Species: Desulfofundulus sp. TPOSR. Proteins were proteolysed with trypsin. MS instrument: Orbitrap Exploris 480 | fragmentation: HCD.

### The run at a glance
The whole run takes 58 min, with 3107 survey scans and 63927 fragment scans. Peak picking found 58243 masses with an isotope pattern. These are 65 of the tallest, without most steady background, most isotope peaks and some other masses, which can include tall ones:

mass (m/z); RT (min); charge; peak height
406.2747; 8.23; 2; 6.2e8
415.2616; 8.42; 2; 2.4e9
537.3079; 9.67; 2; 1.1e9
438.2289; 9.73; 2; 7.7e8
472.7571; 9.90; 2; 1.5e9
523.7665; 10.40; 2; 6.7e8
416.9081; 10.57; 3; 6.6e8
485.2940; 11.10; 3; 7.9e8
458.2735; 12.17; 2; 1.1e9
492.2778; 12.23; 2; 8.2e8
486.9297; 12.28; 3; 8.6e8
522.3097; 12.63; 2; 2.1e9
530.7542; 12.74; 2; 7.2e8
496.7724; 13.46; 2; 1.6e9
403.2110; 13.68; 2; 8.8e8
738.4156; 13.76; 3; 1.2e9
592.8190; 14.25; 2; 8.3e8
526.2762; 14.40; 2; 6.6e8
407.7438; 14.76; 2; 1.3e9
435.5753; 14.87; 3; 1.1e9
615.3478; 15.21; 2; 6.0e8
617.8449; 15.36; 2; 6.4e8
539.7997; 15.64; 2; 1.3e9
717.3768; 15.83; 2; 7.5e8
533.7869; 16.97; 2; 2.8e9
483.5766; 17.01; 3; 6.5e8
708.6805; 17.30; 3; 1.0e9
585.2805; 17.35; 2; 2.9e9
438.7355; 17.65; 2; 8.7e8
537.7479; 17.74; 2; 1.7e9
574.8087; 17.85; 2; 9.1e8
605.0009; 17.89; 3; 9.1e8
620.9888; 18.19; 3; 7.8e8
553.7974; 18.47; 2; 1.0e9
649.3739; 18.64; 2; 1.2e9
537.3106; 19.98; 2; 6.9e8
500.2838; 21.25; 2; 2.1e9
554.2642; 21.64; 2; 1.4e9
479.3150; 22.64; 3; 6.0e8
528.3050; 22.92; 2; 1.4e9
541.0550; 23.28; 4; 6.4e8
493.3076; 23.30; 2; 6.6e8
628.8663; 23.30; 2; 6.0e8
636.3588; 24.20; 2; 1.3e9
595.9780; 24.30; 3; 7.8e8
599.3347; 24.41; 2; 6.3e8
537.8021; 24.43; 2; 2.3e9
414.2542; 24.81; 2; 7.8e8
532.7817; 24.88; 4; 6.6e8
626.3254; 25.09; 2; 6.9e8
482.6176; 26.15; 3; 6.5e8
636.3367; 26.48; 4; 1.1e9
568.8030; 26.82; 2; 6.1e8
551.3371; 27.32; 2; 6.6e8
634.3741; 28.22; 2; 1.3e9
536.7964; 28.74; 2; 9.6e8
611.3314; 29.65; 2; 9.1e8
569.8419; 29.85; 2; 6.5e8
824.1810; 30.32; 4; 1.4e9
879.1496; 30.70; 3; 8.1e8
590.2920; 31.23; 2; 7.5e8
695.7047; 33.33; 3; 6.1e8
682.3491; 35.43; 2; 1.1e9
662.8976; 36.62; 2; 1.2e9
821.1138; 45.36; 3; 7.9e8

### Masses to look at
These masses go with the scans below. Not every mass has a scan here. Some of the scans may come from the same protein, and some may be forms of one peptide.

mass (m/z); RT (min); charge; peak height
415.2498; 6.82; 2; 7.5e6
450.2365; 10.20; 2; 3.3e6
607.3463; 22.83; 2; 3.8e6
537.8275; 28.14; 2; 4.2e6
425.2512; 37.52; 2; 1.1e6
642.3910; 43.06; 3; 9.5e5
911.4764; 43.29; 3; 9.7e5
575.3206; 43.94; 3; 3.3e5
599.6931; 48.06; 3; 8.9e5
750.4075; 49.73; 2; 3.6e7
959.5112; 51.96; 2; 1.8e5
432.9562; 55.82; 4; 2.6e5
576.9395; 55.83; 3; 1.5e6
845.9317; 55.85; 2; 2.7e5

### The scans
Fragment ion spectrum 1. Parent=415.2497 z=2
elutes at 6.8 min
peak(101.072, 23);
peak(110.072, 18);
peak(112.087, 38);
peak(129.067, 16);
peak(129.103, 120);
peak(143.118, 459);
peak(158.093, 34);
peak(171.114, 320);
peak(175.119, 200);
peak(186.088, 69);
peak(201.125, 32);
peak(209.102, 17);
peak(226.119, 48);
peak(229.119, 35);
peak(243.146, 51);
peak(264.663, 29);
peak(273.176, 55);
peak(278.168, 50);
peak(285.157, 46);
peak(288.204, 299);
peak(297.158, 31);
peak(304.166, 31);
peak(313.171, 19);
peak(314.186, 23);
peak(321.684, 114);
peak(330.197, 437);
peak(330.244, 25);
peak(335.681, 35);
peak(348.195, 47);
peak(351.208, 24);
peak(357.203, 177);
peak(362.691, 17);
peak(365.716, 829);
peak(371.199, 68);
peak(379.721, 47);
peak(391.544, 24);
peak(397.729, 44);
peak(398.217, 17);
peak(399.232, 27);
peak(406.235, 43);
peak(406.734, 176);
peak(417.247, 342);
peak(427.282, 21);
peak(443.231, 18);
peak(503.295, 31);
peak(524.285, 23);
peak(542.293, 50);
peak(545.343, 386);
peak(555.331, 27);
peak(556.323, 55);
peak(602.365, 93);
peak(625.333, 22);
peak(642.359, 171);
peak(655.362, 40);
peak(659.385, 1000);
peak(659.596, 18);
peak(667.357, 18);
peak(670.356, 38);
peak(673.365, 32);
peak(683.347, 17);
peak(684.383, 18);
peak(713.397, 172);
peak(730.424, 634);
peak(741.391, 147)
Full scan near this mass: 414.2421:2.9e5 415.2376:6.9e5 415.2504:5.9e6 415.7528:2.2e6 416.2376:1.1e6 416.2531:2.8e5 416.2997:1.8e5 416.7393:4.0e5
Matched peaks: y1 +R (175.12); y2 +L (288.20); y3 +E (417.25); y4 +K (545.34); y4++ (273.18); y5 +N (659.39); y5++ (330.20); y6 +A (730.42); y6++ (365.72); b2 +VA (171.11); b3 +N (285.16); b5 +KE (542.29); y1-NH3 (158.09); y3-H2O (399.23); y4-NH3++ (264.66); y5-NH3 (642.36); y5-NH3++ (321.68); y6-NH3 (713.40); y6-NH3++ (357.20); b5-H2O (524.29); a2 (143.12); prec-NH3++ (406.73); internal AN (186.09); internal NK (243.15); internal ANK (314.19); immonium R-NH3 (112.09)
First choice: VANKELR, probability 0.95
Source protein: Chaperonin GroEL (HSP60 family) (SAMN02745219_00085, A0A1M6AB89, Desulfofundulus thermosubterraneus)

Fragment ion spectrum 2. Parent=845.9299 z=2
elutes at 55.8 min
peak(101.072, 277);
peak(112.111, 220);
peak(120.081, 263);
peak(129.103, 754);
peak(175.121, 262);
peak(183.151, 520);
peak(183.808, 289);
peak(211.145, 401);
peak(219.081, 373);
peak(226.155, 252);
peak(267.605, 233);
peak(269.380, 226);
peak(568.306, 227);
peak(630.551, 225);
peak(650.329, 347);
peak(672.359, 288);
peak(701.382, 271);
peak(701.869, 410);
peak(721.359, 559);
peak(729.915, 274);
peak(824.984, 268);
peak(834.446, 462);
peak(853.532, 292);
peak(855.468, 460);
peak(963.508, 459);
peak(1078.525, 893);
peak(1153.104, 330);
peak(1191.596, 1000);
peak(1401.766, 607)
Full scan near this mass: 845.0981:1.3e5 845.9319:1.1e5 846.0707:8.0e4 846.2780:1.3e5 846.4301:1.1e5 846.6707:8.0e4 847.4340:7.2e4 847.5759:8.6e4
Matched peaks: y1 +R (175.12); y6 (650.33); y7 +A (721.36); y8 +L (834.45); y9 +E (963.51); y10 +D (1078.53); y11 +I (1191.60); y13 +PI (1401.77); y13++ (701.38); b2 +SM (219.08); internal PI-CO (183.15); internal PI (211.15); immonium F (120.08)
First choice: SMAPIIDELAAEFAGR, probability 0.99
Source protein: Thioredoxin (SAMN02745219_02270, A0A1M6ICE5, Desulfofundulus thermosubterraneus)

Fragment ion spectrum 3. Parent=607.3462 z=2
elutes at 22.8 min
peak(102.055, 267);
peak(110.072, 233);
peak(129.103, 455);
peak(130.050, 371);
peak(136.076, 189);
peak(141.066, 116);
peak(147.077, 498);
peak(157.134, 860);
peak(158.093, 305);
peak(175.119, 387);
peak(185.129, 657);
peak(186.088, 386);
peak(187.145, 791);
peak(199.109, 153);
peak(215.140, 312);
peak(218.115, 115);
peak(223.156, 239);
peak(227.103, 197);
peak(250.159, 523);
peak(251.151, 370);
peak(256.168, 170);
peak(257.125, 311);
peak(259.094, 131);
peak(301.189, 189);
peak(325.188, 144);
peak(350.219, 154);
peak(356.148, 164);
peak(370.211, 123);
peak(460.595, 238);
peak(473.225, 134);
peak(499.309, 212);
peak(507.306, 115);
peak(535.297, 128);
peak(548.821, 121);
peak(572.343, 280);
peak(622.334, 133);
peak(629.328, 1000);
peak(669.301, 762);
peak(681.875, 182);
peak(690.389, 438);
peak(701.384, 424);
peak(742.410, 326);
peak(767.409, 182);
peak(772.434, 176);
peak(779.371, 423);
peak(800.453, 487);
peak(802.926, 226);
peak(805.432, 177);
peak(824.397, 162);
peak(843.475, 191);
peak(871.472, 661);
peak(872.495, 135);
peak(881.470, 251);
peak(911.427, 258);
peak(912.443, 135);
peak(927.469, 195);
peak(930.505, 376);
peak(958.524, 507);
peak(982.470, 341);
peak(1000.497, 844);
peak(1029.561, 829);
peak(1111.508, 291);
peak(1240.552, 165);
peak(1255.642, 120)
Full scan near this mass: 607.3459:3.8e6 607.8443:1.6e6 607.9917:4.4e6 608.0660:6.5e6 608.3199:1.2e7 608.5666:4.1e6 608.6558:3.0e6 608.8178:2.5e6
Matched peaks: y3 +GPK (301.19); y6 +GTL (572.34); y7 +E (701.38); y8 +V (800.45); y10 +SA (958.52); y11 +A (1029.56); b2 +AI (185.13); b3 +A (256.17); y1-H2O (129.10); b4-H2O (325.19); a2 (157.13); immonium E (102.06)
First choice: AIASAVEGTLGPK, probability 0.99
Source protein: Chaperonin GroEL (HSP60 family) (SAMN02745219_00085, A0A1M6AB89, Desulfofundulus thermosubterraneus)
Probable second peptide in the scan: NAALLPEEASSDDFKGR/3 at m/z 607.30, with y1 (175.12); b2 (186.09); b3 (257.13); b4 (370.21); y4 (507.31); y5 (622.33); y7 (824.40); y8 (911.43); y10 (1111.51); y11 (1240.55)

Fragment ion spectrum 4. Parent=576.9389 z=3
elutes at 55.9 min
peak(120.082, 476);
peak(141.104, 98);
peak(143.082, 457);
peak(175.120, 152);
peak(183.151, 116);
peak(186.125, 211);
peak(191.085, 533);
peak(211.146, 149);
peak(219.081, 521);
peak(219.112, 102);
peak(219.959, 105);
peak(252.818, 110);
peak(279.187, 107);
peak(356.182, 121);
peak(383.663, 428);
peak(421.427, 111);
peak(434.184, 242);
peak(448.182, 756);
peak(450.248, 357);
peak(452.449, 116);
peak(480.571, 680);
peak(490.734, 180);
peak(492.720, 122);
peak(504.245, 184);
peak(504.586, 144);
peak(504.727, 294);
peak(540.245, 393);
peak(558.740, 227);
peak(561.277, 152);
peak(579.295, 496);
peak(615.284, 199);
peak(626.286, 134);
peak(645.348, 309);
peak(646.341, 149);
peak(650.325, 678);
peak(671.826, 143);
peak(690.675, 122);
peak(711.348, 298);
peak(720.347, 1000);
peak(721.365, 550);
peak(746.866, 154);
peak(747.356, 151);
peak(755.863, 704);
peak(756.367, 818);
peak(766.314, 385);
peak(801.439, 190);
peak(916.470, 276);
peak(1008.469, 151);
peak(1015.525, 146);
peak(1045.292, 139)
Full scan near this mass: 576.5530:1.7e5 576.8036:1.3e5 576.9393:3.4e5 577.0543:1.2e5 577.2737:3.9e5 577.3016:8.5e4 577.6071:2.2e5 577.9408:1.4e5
Compared with scan 2, the neutral mass is about 37.95 Da heavier. Recurring here: scan 2's b2, y1, y6 and y7. Shifted by that mass, divided by the ion's charge: scan 2's y13++ to 720.35.
Matched peaks: y1 +R (175.12); y4 +FAG (450.25); y5 +E (579.30); y6 +A (650.33); y7 +A (721.37); y10++ +D[Cation:Ca]EL (558.74); y11++ +I (615.28); y12++ +I (671.83); y13++ +P (720.35); y13+++ (480.57); y14++ +A (755.86); y14+++ (504.25); b2 +SM (219.08); b7 (766.31); y5-H2O (561.28); y13-H2O++ (711.35); y14-H2O++ (746.87); y14-NH3++ (747.36); a2 (191.09); internal AA (143.08); internal PI-CO (183.15); internal PI (211.15); internal FA (219.11); immonium F (120.08); y14++ 13C (756.37)
First choice: SMAPIIDELAAEFAGR and a calcium ion in place of two protons (+37.947 Da), position not fixed by the fragments, probability 0.90
Source protein: Thioredoxin (SAMN02745219_02270, A0A1M6ICE5, Desulfofundulus thermosubterraneus)

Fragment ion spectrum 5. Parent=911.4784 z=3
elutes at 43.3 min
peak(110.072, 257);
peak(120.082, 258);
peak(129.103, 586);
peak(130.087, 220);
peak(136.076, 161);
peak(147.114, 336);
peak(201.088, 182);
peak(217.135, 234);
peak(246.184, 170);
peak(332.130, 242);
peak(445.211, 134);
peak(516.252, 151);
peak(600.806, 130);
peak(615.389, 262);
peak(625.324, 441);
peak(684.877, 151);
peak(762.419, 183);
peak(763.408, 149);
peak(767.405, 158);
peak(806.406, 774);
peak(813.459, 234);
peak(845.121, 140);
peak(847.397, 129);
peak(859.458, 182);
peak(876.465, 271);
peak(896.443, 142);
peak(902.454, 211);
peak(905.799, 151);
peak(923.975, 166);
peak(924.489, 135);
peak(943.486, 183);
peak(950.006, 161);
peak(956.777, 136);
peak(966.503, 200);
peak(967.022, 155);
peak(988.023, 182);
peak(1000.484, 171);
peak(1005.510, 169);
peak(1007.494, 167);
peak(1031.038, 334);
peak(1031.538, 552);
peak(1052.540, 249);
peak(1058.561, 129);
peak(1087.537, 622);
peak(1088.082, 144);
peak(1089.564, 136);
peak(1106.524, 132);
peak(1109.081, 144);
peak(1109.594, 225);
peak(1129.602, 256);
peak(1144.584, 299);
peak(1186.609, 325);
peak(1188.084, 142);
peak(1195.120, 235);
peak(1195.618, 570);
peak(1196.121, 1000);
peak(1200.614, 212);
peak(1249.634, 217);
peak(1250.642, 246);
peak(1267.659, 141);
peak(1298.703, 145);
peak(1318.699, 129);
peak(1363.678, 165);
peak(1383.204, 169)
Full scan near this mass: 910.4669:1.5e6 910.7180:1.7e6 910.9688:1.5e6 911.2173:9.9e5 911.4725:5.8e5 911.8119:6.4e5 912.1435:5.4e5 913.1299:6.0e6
Matched peaks: y6 (806.41); y8 +GH (1000.48); y9 +S (1087.54); y10 +I (1200.61); y10++ (600.81); y11 +Y (1363.68); y15++ (859.46); y16++ +E (923.98); y17++ +K (988.02); y18++ +E (1052.54); y19++ +L (1109.08); y20++ +A (1144.58); b2 +AE (201.09); b3 +M (332.13); b4 +L (445.21); b5 +A (516.25); prec-NH3+++ (905.80); immonium H (110.07); immonium Y (136.08)
First choice: AEMLALEKEALGLYISGHPLEEYR, probability 0.99
Source protein: DNA polymerase III subunit alpha (SAMN02745219_02804, A0A1M6K7D6, Desulfofundulus thermosubterraneus)
Probable second peptide in the scan: KFGSPMITNDGVTIAREIELTDPFENM[Oxidation]GAQLVK/4 at m/z 910.22, with y1 (147.11); y2 (246.18); y6 (615.39); y7 (762.42); y8 (876.47); y9 (1005.51); y11 (1249.63)

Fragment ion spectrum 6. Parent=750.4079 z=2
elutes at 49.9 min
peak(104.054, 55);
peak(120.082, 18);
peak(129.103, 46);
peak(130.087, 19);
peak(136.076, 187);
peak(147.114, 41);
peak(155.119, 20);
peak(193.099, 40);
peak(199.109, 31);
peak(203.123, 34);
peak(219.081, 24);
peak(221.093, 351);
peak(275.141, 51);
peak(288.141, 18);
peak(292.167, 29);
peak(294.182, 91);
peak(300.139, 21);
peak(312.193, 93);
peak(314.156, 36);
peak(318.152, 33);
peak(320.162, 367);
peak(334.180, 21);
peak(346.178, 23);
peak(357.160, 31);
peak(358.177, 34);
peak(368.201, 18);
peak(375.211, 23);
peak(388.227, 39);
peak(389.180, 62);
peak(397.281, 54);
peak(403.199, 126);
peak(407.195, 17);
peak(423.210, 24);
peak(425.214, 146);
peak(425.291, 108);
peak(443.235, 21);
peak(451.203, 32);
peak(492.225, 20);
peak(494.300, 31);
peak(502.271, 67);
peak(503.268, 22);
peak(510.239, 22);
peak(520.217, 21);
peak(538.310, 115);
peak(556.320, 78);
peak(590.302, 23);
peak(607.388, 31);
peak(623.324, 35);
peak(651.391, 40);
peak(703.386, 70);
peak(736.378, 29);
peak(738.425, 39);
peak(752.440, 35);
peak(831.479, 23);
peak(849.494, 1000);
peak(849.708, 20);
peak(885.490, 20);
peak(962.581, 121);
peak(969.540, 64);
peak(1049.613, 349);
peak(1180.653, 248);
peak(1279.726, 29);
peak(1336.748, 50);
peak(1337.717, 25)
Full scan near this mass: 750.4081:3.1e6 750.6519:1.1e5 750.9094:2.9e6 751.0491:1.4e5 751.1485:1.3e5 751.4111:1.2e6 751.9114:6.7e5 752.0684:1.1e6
Matched peaks: y1 +K (147.11); y2 +F (294.18); y4 +IM (538.31); y5 +L (651.39); y6 +T (752.44); y7 +P (849.49); y8 +I (962.58); y9 +S (1049.61); y10 +M (1180.65); y11 +V (1279.73); y12 +G (1336.75); b2 +YG (221.09); b3 +V (320.16); b4 +M (451.20); y1-H2O (129.10); y1-NH3 (130.09); y7-H2O (831.48); a2 (193.10); a3 (292.17); a4 (423.21); internal PT (199.11); internal MS (219.08); internal GVM (288.14); internal VMS-H2O (300.14); internal IPT (312.19); internal VMS (318.15); internal PTLIM (556.32); internal PTLIMF (703.39); immonium M (104.05); immonium F (120.08); immonium Y (136.08)
First choice: YGVMSIPTLIMFK, probability 0.98
Source protein: Thioredoxin (SAMN02745219_02270, A0A1M6ICE5, Desulfofundulus thermosubterraneus)

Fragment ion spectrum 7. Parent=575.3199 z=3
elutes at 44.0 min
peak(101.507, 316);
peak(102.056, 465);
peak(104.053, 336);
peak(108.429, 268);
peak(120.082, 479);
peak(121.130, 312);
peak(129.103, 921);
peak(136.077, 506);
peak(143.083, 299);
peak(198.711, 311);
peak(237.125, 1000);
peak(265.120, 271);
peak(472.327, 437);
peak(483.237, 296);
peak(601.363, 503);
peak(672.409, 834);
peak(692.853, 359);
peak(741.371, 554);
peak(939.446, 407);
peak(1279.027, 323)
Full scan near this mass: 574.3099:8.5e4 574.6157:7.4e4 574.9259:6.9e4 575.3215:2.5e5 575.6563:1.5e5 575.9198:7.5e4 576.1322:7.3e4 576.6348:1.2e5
Matched peaks: y4 (472.33); y5 +E (601.36); y6 +A (672.41); b2 +TY (265.12); a2 (237.13); internal AA (143.08); immonium E (102.06); immonium F (120.08); immonium Y (136.08)
First choice: TYAFKAAGEIAEAILR, probability 0.90
Source protein: Chaperonin GroEL (HSP60 family) (SAMN02745219_00085, A0A1M6AB89, Desulfofundulus thermosubterraneus)

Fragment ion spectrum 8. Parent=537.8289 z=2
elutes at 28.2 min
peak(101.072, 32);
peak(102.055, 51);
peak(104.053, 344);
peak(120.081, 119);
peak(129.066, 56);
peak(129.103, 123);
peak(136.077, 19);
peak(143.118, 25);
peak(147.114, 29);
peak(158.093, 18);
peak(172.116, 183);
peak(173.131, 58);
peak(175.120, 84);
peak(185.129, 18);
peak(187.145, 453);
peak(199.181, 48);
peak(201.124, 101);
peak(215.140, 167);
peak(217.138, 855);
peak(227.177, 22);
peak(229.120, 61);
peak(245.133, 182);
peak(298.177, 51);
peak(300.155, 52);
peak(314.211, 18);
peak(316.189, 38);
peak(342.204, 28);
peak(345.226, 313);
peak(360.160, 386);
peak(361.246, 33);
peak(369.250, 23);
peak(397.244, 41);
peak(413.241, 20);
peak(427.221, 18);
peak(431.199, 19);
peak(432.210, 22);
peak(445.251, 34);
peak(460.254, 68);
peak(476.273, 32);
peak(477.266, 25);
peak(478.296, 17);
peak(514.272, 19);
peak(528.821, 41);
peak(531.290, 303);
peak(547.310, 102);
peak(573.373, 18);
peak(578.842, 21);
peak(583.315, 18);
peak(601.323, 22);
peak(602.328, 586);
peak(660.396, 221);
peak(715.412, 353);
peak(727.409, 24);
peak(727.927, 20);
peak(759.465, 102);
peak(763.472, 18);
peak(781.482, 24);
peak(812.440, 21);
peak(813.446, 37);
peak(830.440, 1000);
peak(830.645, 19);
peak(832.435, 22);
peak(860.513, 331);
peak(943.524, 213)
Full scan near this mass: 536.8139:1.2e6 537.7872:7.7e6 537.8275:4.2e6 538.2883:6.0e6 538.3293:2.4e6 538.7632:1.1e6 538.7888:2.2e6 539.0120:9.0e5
Matched peaks: y1 +K (147.11); y3 +TI (361.25); y4 +D (476.27); y5 +A (547.31); y6 +I (660.40); y7 +V (759.47); y8 +T (860.51); b2 +TL (215.14); b3 +T (316.19); y1-H2O (129.10); y9-H2O++ (478.30); b3-H2O (298.18); b4-H2O (397.24); a2 (187.15); prec-H2O++ (528.82); internal IAD (300.16); internal LTV (314.21)
First choice: TLTVIADTIK, probability 0.65; else TLTVIADTLK, probability 0.30
Source protein: DNA polymerase III subunit alpha (SAMN02745219_02804, A0A1M6K7D6, Desulfofundulus thermosubterraneus)

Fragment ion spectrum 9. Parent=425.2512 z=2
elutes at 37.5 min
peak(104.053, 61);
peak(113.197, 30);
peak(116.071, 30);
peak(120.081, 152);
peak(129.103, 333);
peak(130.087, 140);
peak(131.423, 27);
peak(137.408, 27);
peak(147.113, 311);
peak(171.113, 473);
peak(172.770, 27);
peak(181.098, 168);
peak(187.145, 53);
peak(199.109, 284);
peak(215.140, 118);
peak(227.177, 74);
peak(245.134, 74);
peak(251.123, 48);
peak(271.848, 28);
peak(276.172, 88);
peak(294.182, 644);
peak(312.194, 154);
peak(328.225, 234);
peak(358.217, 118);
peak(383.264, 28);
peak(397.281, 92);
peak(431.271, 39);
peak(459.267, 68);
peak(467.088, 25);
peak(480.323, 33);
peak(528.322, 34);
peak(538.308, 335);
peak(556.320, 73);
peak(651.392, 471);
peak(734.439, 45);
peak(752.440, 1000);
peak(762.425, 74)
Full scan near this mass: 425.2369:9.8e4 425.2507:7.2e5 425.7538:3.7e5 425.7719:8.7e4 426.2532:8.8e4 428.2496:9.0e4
Compared with scan 6, the neutral mass is about 650.31 Da lighter. Shared peaks include scan 6's y1, y2, y4, y5 and y6.
Matched peaks: y1 +K (147.11); y2 +F (294.18); y4 +IM (538.31); y5 +L (651.39); y6 +T (752.44); b2 +PT (199.11); b3 +L (312.19); b5 +IM (556.32); y1-H2O (129.10); y1-NH3 (130.09); y2-H2O (276.17); b2-H2O (181.10); a2 (171.11); a5 (528.32); internal TL-CO (187.15); internal TL (215.14); internal LI (227.18); internal IM (245.13); internal TLI (328.23); internal LIM (358.22); internal TLIM (459.27); immonium M (104.05); immonium F (120.08)
First choice: PTLIMFK, probability 0.98
Source protein: Thioredoxin (SAMN02745219_02270, A0A1M6ICE5, Desulfofundulus thermosubterraneus)

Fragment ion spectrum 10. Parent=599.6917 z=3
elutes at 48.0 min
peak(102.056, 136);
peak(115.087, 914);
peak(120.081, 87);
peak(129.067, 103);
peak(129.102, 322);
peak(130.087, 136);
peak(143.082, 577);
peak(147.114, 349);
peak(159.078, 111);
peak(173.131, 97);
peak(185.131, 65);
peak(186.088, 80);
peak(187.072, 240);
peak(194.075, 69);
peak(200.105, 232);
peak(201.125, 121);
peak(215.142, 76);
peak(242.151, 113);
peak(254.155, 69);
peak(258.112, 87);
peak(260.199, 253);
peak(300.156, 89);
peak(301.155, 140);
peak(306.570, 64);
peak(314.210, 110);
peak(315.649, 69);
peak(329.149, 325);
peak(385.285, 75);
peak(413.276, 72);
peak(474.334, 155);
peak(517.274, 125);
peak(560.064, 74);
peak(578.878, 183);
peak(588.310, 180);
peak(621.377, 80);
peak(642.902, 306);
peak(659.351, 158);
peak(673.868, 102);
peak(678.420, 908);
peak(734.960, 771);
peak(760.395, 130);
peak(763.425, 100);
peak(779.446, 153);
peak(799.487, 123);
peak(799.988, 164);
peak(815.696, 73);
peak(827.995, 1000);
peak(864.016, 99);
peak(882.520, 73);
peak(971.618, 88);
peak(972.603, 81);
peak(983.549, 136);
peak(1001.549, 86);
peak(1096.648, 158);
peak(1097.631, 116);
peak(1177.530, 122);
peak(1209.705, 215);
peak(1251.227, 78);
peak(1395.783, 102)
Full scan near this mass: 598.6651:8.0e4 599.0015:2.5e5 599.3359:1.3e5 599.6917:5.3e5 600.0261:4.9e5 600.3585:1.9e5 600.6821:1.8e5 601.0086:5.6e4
Matched peaks: y1 +K (147.11); y2 +I (260.20); y4 +TI (474.33); y8 (971.62); y11++ +EAI (642.90); y12++ +A (678.42); y13++ +I (734.96); y14++ +E (799.49); y15++ +G (828.00); b2 +AA (143.08); b3 +G (200.11); b4 +E (329.15); y1-H2O (129.10); y1-NH3 (130.09); a2 (115.09); a4 (301.16); internal AG (129.07); internal GE-CO (159.08); internal IA (185.13); internal GE (187.07); internal TI (215.14); internal AGE (258.11); internal GEI (300.16); immonium E (102.06); y14++ 13C (799.99)
First choice: AAGEIAEAILRIDTIIK, probability 0.99
Source protein: Chaperonin GroEL (HSP60 family) (SAMN02745219_00085, A0A1M6AB89, Desulfofundulus thermosubterraneus)

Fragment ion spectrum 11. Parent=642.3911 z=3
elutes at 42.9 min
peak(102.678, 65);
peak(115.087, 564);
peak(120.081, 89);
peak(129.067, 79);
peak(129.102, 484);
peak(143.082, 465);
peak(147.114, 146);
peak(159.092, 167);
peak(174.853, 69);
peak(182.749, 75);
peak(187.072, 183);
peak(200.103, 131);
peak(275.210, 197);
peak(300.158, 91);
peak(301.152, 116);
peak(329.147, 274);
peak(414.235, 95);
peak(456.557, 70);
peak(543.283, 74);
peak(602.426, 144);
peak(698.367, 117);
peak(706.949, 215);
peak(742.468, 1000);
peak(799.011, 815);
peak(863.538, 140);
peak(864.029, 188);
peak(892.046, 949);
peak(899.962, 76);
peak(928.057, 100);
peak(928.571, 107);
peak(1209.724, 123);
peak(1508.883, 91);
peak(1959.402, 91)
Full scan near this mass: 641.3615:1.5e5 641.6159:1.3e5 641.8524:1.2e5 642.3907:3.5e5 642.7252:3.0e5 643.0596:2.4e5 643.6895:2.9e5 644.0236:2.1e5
Compared with scan 10, this peptide measures about 128.10 Da heavier. Shared peaks include scan 10's b2, b3, b4 and y1. Moved by the same mass, divided by the ion's charge: that scan's y4 to 602.43 (y5 here), y11++ to 706.95 (y12++ here), y12++ to 742.47 (y13++ here), y13++ to 799.01 (y14++ here), y14++ to 863.54 (y15++ here).
Matched peaks: y1 +K (147.11); y2 +K (275.21); y5 +TII (602.43); y12++ (706.95); y13++ +A (742.47); y14++ +I (799.01); y15++ +E (863.54); y16++ +G (892.05); b2 +AA (143.08); b3 +G (200.10); b4 +E (329.15); y1-H2O (129.10); a2 (115.09); a4 (301.15); internal AG (129.07); internal GE (187.07); internal GEI (300.16)
First choice: AAGEIAEAILRIDTIIKK, probability 0.90
Source protein: Chaperonin GroEL (HSP60 family) (SAMN02745219_00085, A0A1M6AB89, Desulfofundulus thermosubterraneus)

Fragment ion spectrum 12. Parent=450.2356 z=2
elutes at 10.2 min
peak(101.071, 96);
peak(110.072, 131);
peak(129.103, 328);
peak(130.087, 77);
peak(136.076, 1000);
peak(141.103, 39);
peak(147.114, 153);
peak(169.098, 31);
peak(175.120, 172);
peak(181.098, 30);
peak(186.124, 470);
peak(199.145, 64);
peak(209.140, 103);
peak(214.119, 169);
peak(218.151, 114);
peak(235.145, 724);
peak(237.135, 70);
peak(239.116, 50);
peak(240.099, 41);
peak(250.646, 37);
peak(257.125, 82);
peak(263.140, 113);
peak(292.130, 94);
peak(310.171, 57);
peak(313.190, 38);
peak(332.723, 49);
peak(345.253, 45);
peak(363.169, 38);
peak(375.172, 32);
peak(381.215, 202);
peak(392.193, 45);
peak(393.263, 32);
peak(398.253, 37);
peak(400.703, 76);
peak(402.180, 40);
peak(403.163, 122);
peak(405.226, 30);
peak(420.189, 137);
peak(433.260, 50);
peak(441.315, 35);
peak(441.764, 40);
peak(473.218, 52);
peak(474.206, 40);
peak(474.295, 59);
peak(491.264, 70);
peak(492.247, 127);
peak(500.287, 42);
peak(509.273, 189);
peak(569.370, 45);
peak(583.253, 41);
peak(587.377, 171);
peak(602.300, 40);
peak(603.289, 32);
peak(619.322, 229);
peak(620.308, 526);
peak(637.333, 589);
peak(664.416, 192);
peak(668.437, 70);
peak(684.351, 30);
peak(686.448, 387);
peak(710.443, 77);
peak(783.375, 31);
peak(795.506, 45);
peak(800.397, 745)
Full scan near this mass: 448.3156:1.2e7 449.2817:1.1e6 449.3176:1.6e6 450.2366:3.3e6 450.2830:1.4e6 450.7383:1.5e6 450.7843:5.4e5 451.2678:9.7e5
Matched peaks: y1 +K (147.11); y2 +A (218.15); y3 +Y (381.22); y4 +Q (509.27); y5 +Q (637.33); y6 +Y (800.40); y6++ (400.70); b2 +VY (263.14); y1-H2O (129.10); y1-NH3 (130.09); y4-H2O (491.26); y4-NH3 (492.25); y5-NH3 (620.31); y6-NH3 (783.38); y6-NH3++ (392.19); a2 (235.15); internal QQ (257.13); internal YQ (292.13); internal QYA (363.17); internal YQQ (420.19); internal YQQY (583.25); immonium Q (101.07); immonium Y (136.08)
First choice: VYQQYAK, probability 0.99
Source protein: DNA polymerase III subunit alpha (SAMN02745219_02804, A0A1M6K7D6, Desulfofundulus thermosubterraneus)

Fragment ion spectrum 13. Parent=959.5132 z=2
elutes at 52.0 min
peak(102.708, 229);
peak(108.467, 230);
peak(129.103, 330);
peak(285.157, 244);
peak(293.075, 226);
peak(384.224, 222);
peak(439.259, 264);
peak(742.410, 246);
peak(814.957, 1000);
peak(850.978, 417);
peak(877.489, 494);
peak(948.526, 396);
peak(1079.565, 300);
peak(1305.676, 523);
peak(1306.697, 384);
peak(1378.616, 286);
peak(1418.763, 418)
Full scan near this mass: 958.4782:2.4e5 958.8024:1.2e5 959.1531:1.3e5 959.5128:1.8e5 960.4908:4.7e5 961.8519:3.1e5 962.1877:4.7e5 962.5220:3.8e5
Compared with scan 2, the neutral mass is about 227.17 Da heavier. Moved by the same mass, divided by the ion's charge: that scan's y6 to 877.49 (y8 here), y7 to 948.53 (y9 here), y10 to 1305.68 (y12 here), y11 to 1418.76 (y13 here), y13++ to 814.96 (y15++ here).
Matched peaks: y8 (877.49); y9 +A (948.53); y12 +DEL (1305.68); y13 +I (1418.76); y15++ +PI (814.96); y1-H2O (129.10); internal PIID (439.26)
First choice: SMAPIIDELAAEFAGRVK, probability 0.90
Source protein: Thioredoxin (SAMN02745219_02270, A0A1M6ICE5, Desulfofundulus thermosubterraneus)

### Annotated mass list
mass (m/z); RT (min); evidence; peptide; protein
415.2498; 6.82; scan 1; VANKELR; Chaperonin GroEL (HSP60 family) (A0A1M6AB89)
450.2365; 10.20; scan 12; VYQQYAK; DNA polymerase III subunit alpha (A0A1M6K7D6)
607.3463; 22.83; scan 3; AIASAVEGTLGPK; Chaperonin GroEL (HSP60 family) (A0A1M6AB89)
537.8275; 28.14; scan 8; TLTVIADTIK (I or L uncertain); DNA polymerase III subunit alpha (A0A1M6K7D6)
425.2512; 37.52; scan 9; PTLIMFK; Thioredoxin (A0A1M6ICE5)
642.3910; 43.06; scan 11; AAGEIAEAILRIDTIIKK; Chaperonin GroEL (HSP60 family) (A0A1M6AB89)
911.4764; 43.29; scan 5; AEMLALEKEALGLYISGHPLEEYR; DNA polymerase III subunit alpha (A0A1M6K7D6)
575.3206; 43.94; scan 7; TYAFKAAGEIAEAILR; Chaperonin GroEL (HSP60 family) (A0A1M6AB89)
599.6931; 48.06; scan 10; AAGEIAEAILRIDTIIK; Chaperonin GroEL (HSP60 family) (A0A1M6AB89)
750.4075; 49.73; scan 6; YGVMSIPTLIMFK; Thioredoxin (A0A1M6ICE5)
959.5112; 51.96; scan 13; SMAPIIDELAAEFAGRVK; Thioredoxin (A0A1M6ICE5)
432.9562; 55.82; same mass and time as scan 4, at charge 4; SMAPIIDELAAEFAGR and a calcium ion in place of two protons (+37.947 Da), position not fixed by the fragments; Thioredoxin (A0A1M6ICE5)
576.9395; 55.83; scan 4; SMAPIIDELAAEFAGR + a calcium ion in place of two protons (+37.947 Da) (site open); Thioredoxin (A0A1M6ICE5)
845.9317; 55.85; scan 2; SMAPIIDELAAEFAGR; Thioredoxin (A0A1M6ICE5)

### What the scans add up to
- Scans 1, 3, 7, 10 and 11: 5 peptides of Chaperonin GroEL (HSP60 family) (SAMN02745219_00085, A0A1M6AB89, Desulfofundulus thermosubterraneus). These scans cover residues 29-41, 297-303 and 486-508 of its 522 residues.
- Scans 2, 4, 6, 9 and 13: 4 peptides of Thioredoxin (SAMN02745219_02270, A0A1M6ICE5, Desulfofundulus thermosubterraneus). These scans cover residues 35-52 and 68-80 of its 105 residues.
- Scans 5, 8 and 12: 3 peptides of DNA polymerase III subunit alpha (SAMN02745219_02804, A0A1M6K7D6, Desulfofundulus thermosubterraneus). These scans cover residues 554-563, 928-951 and 1013-1019 of its 1132 residues.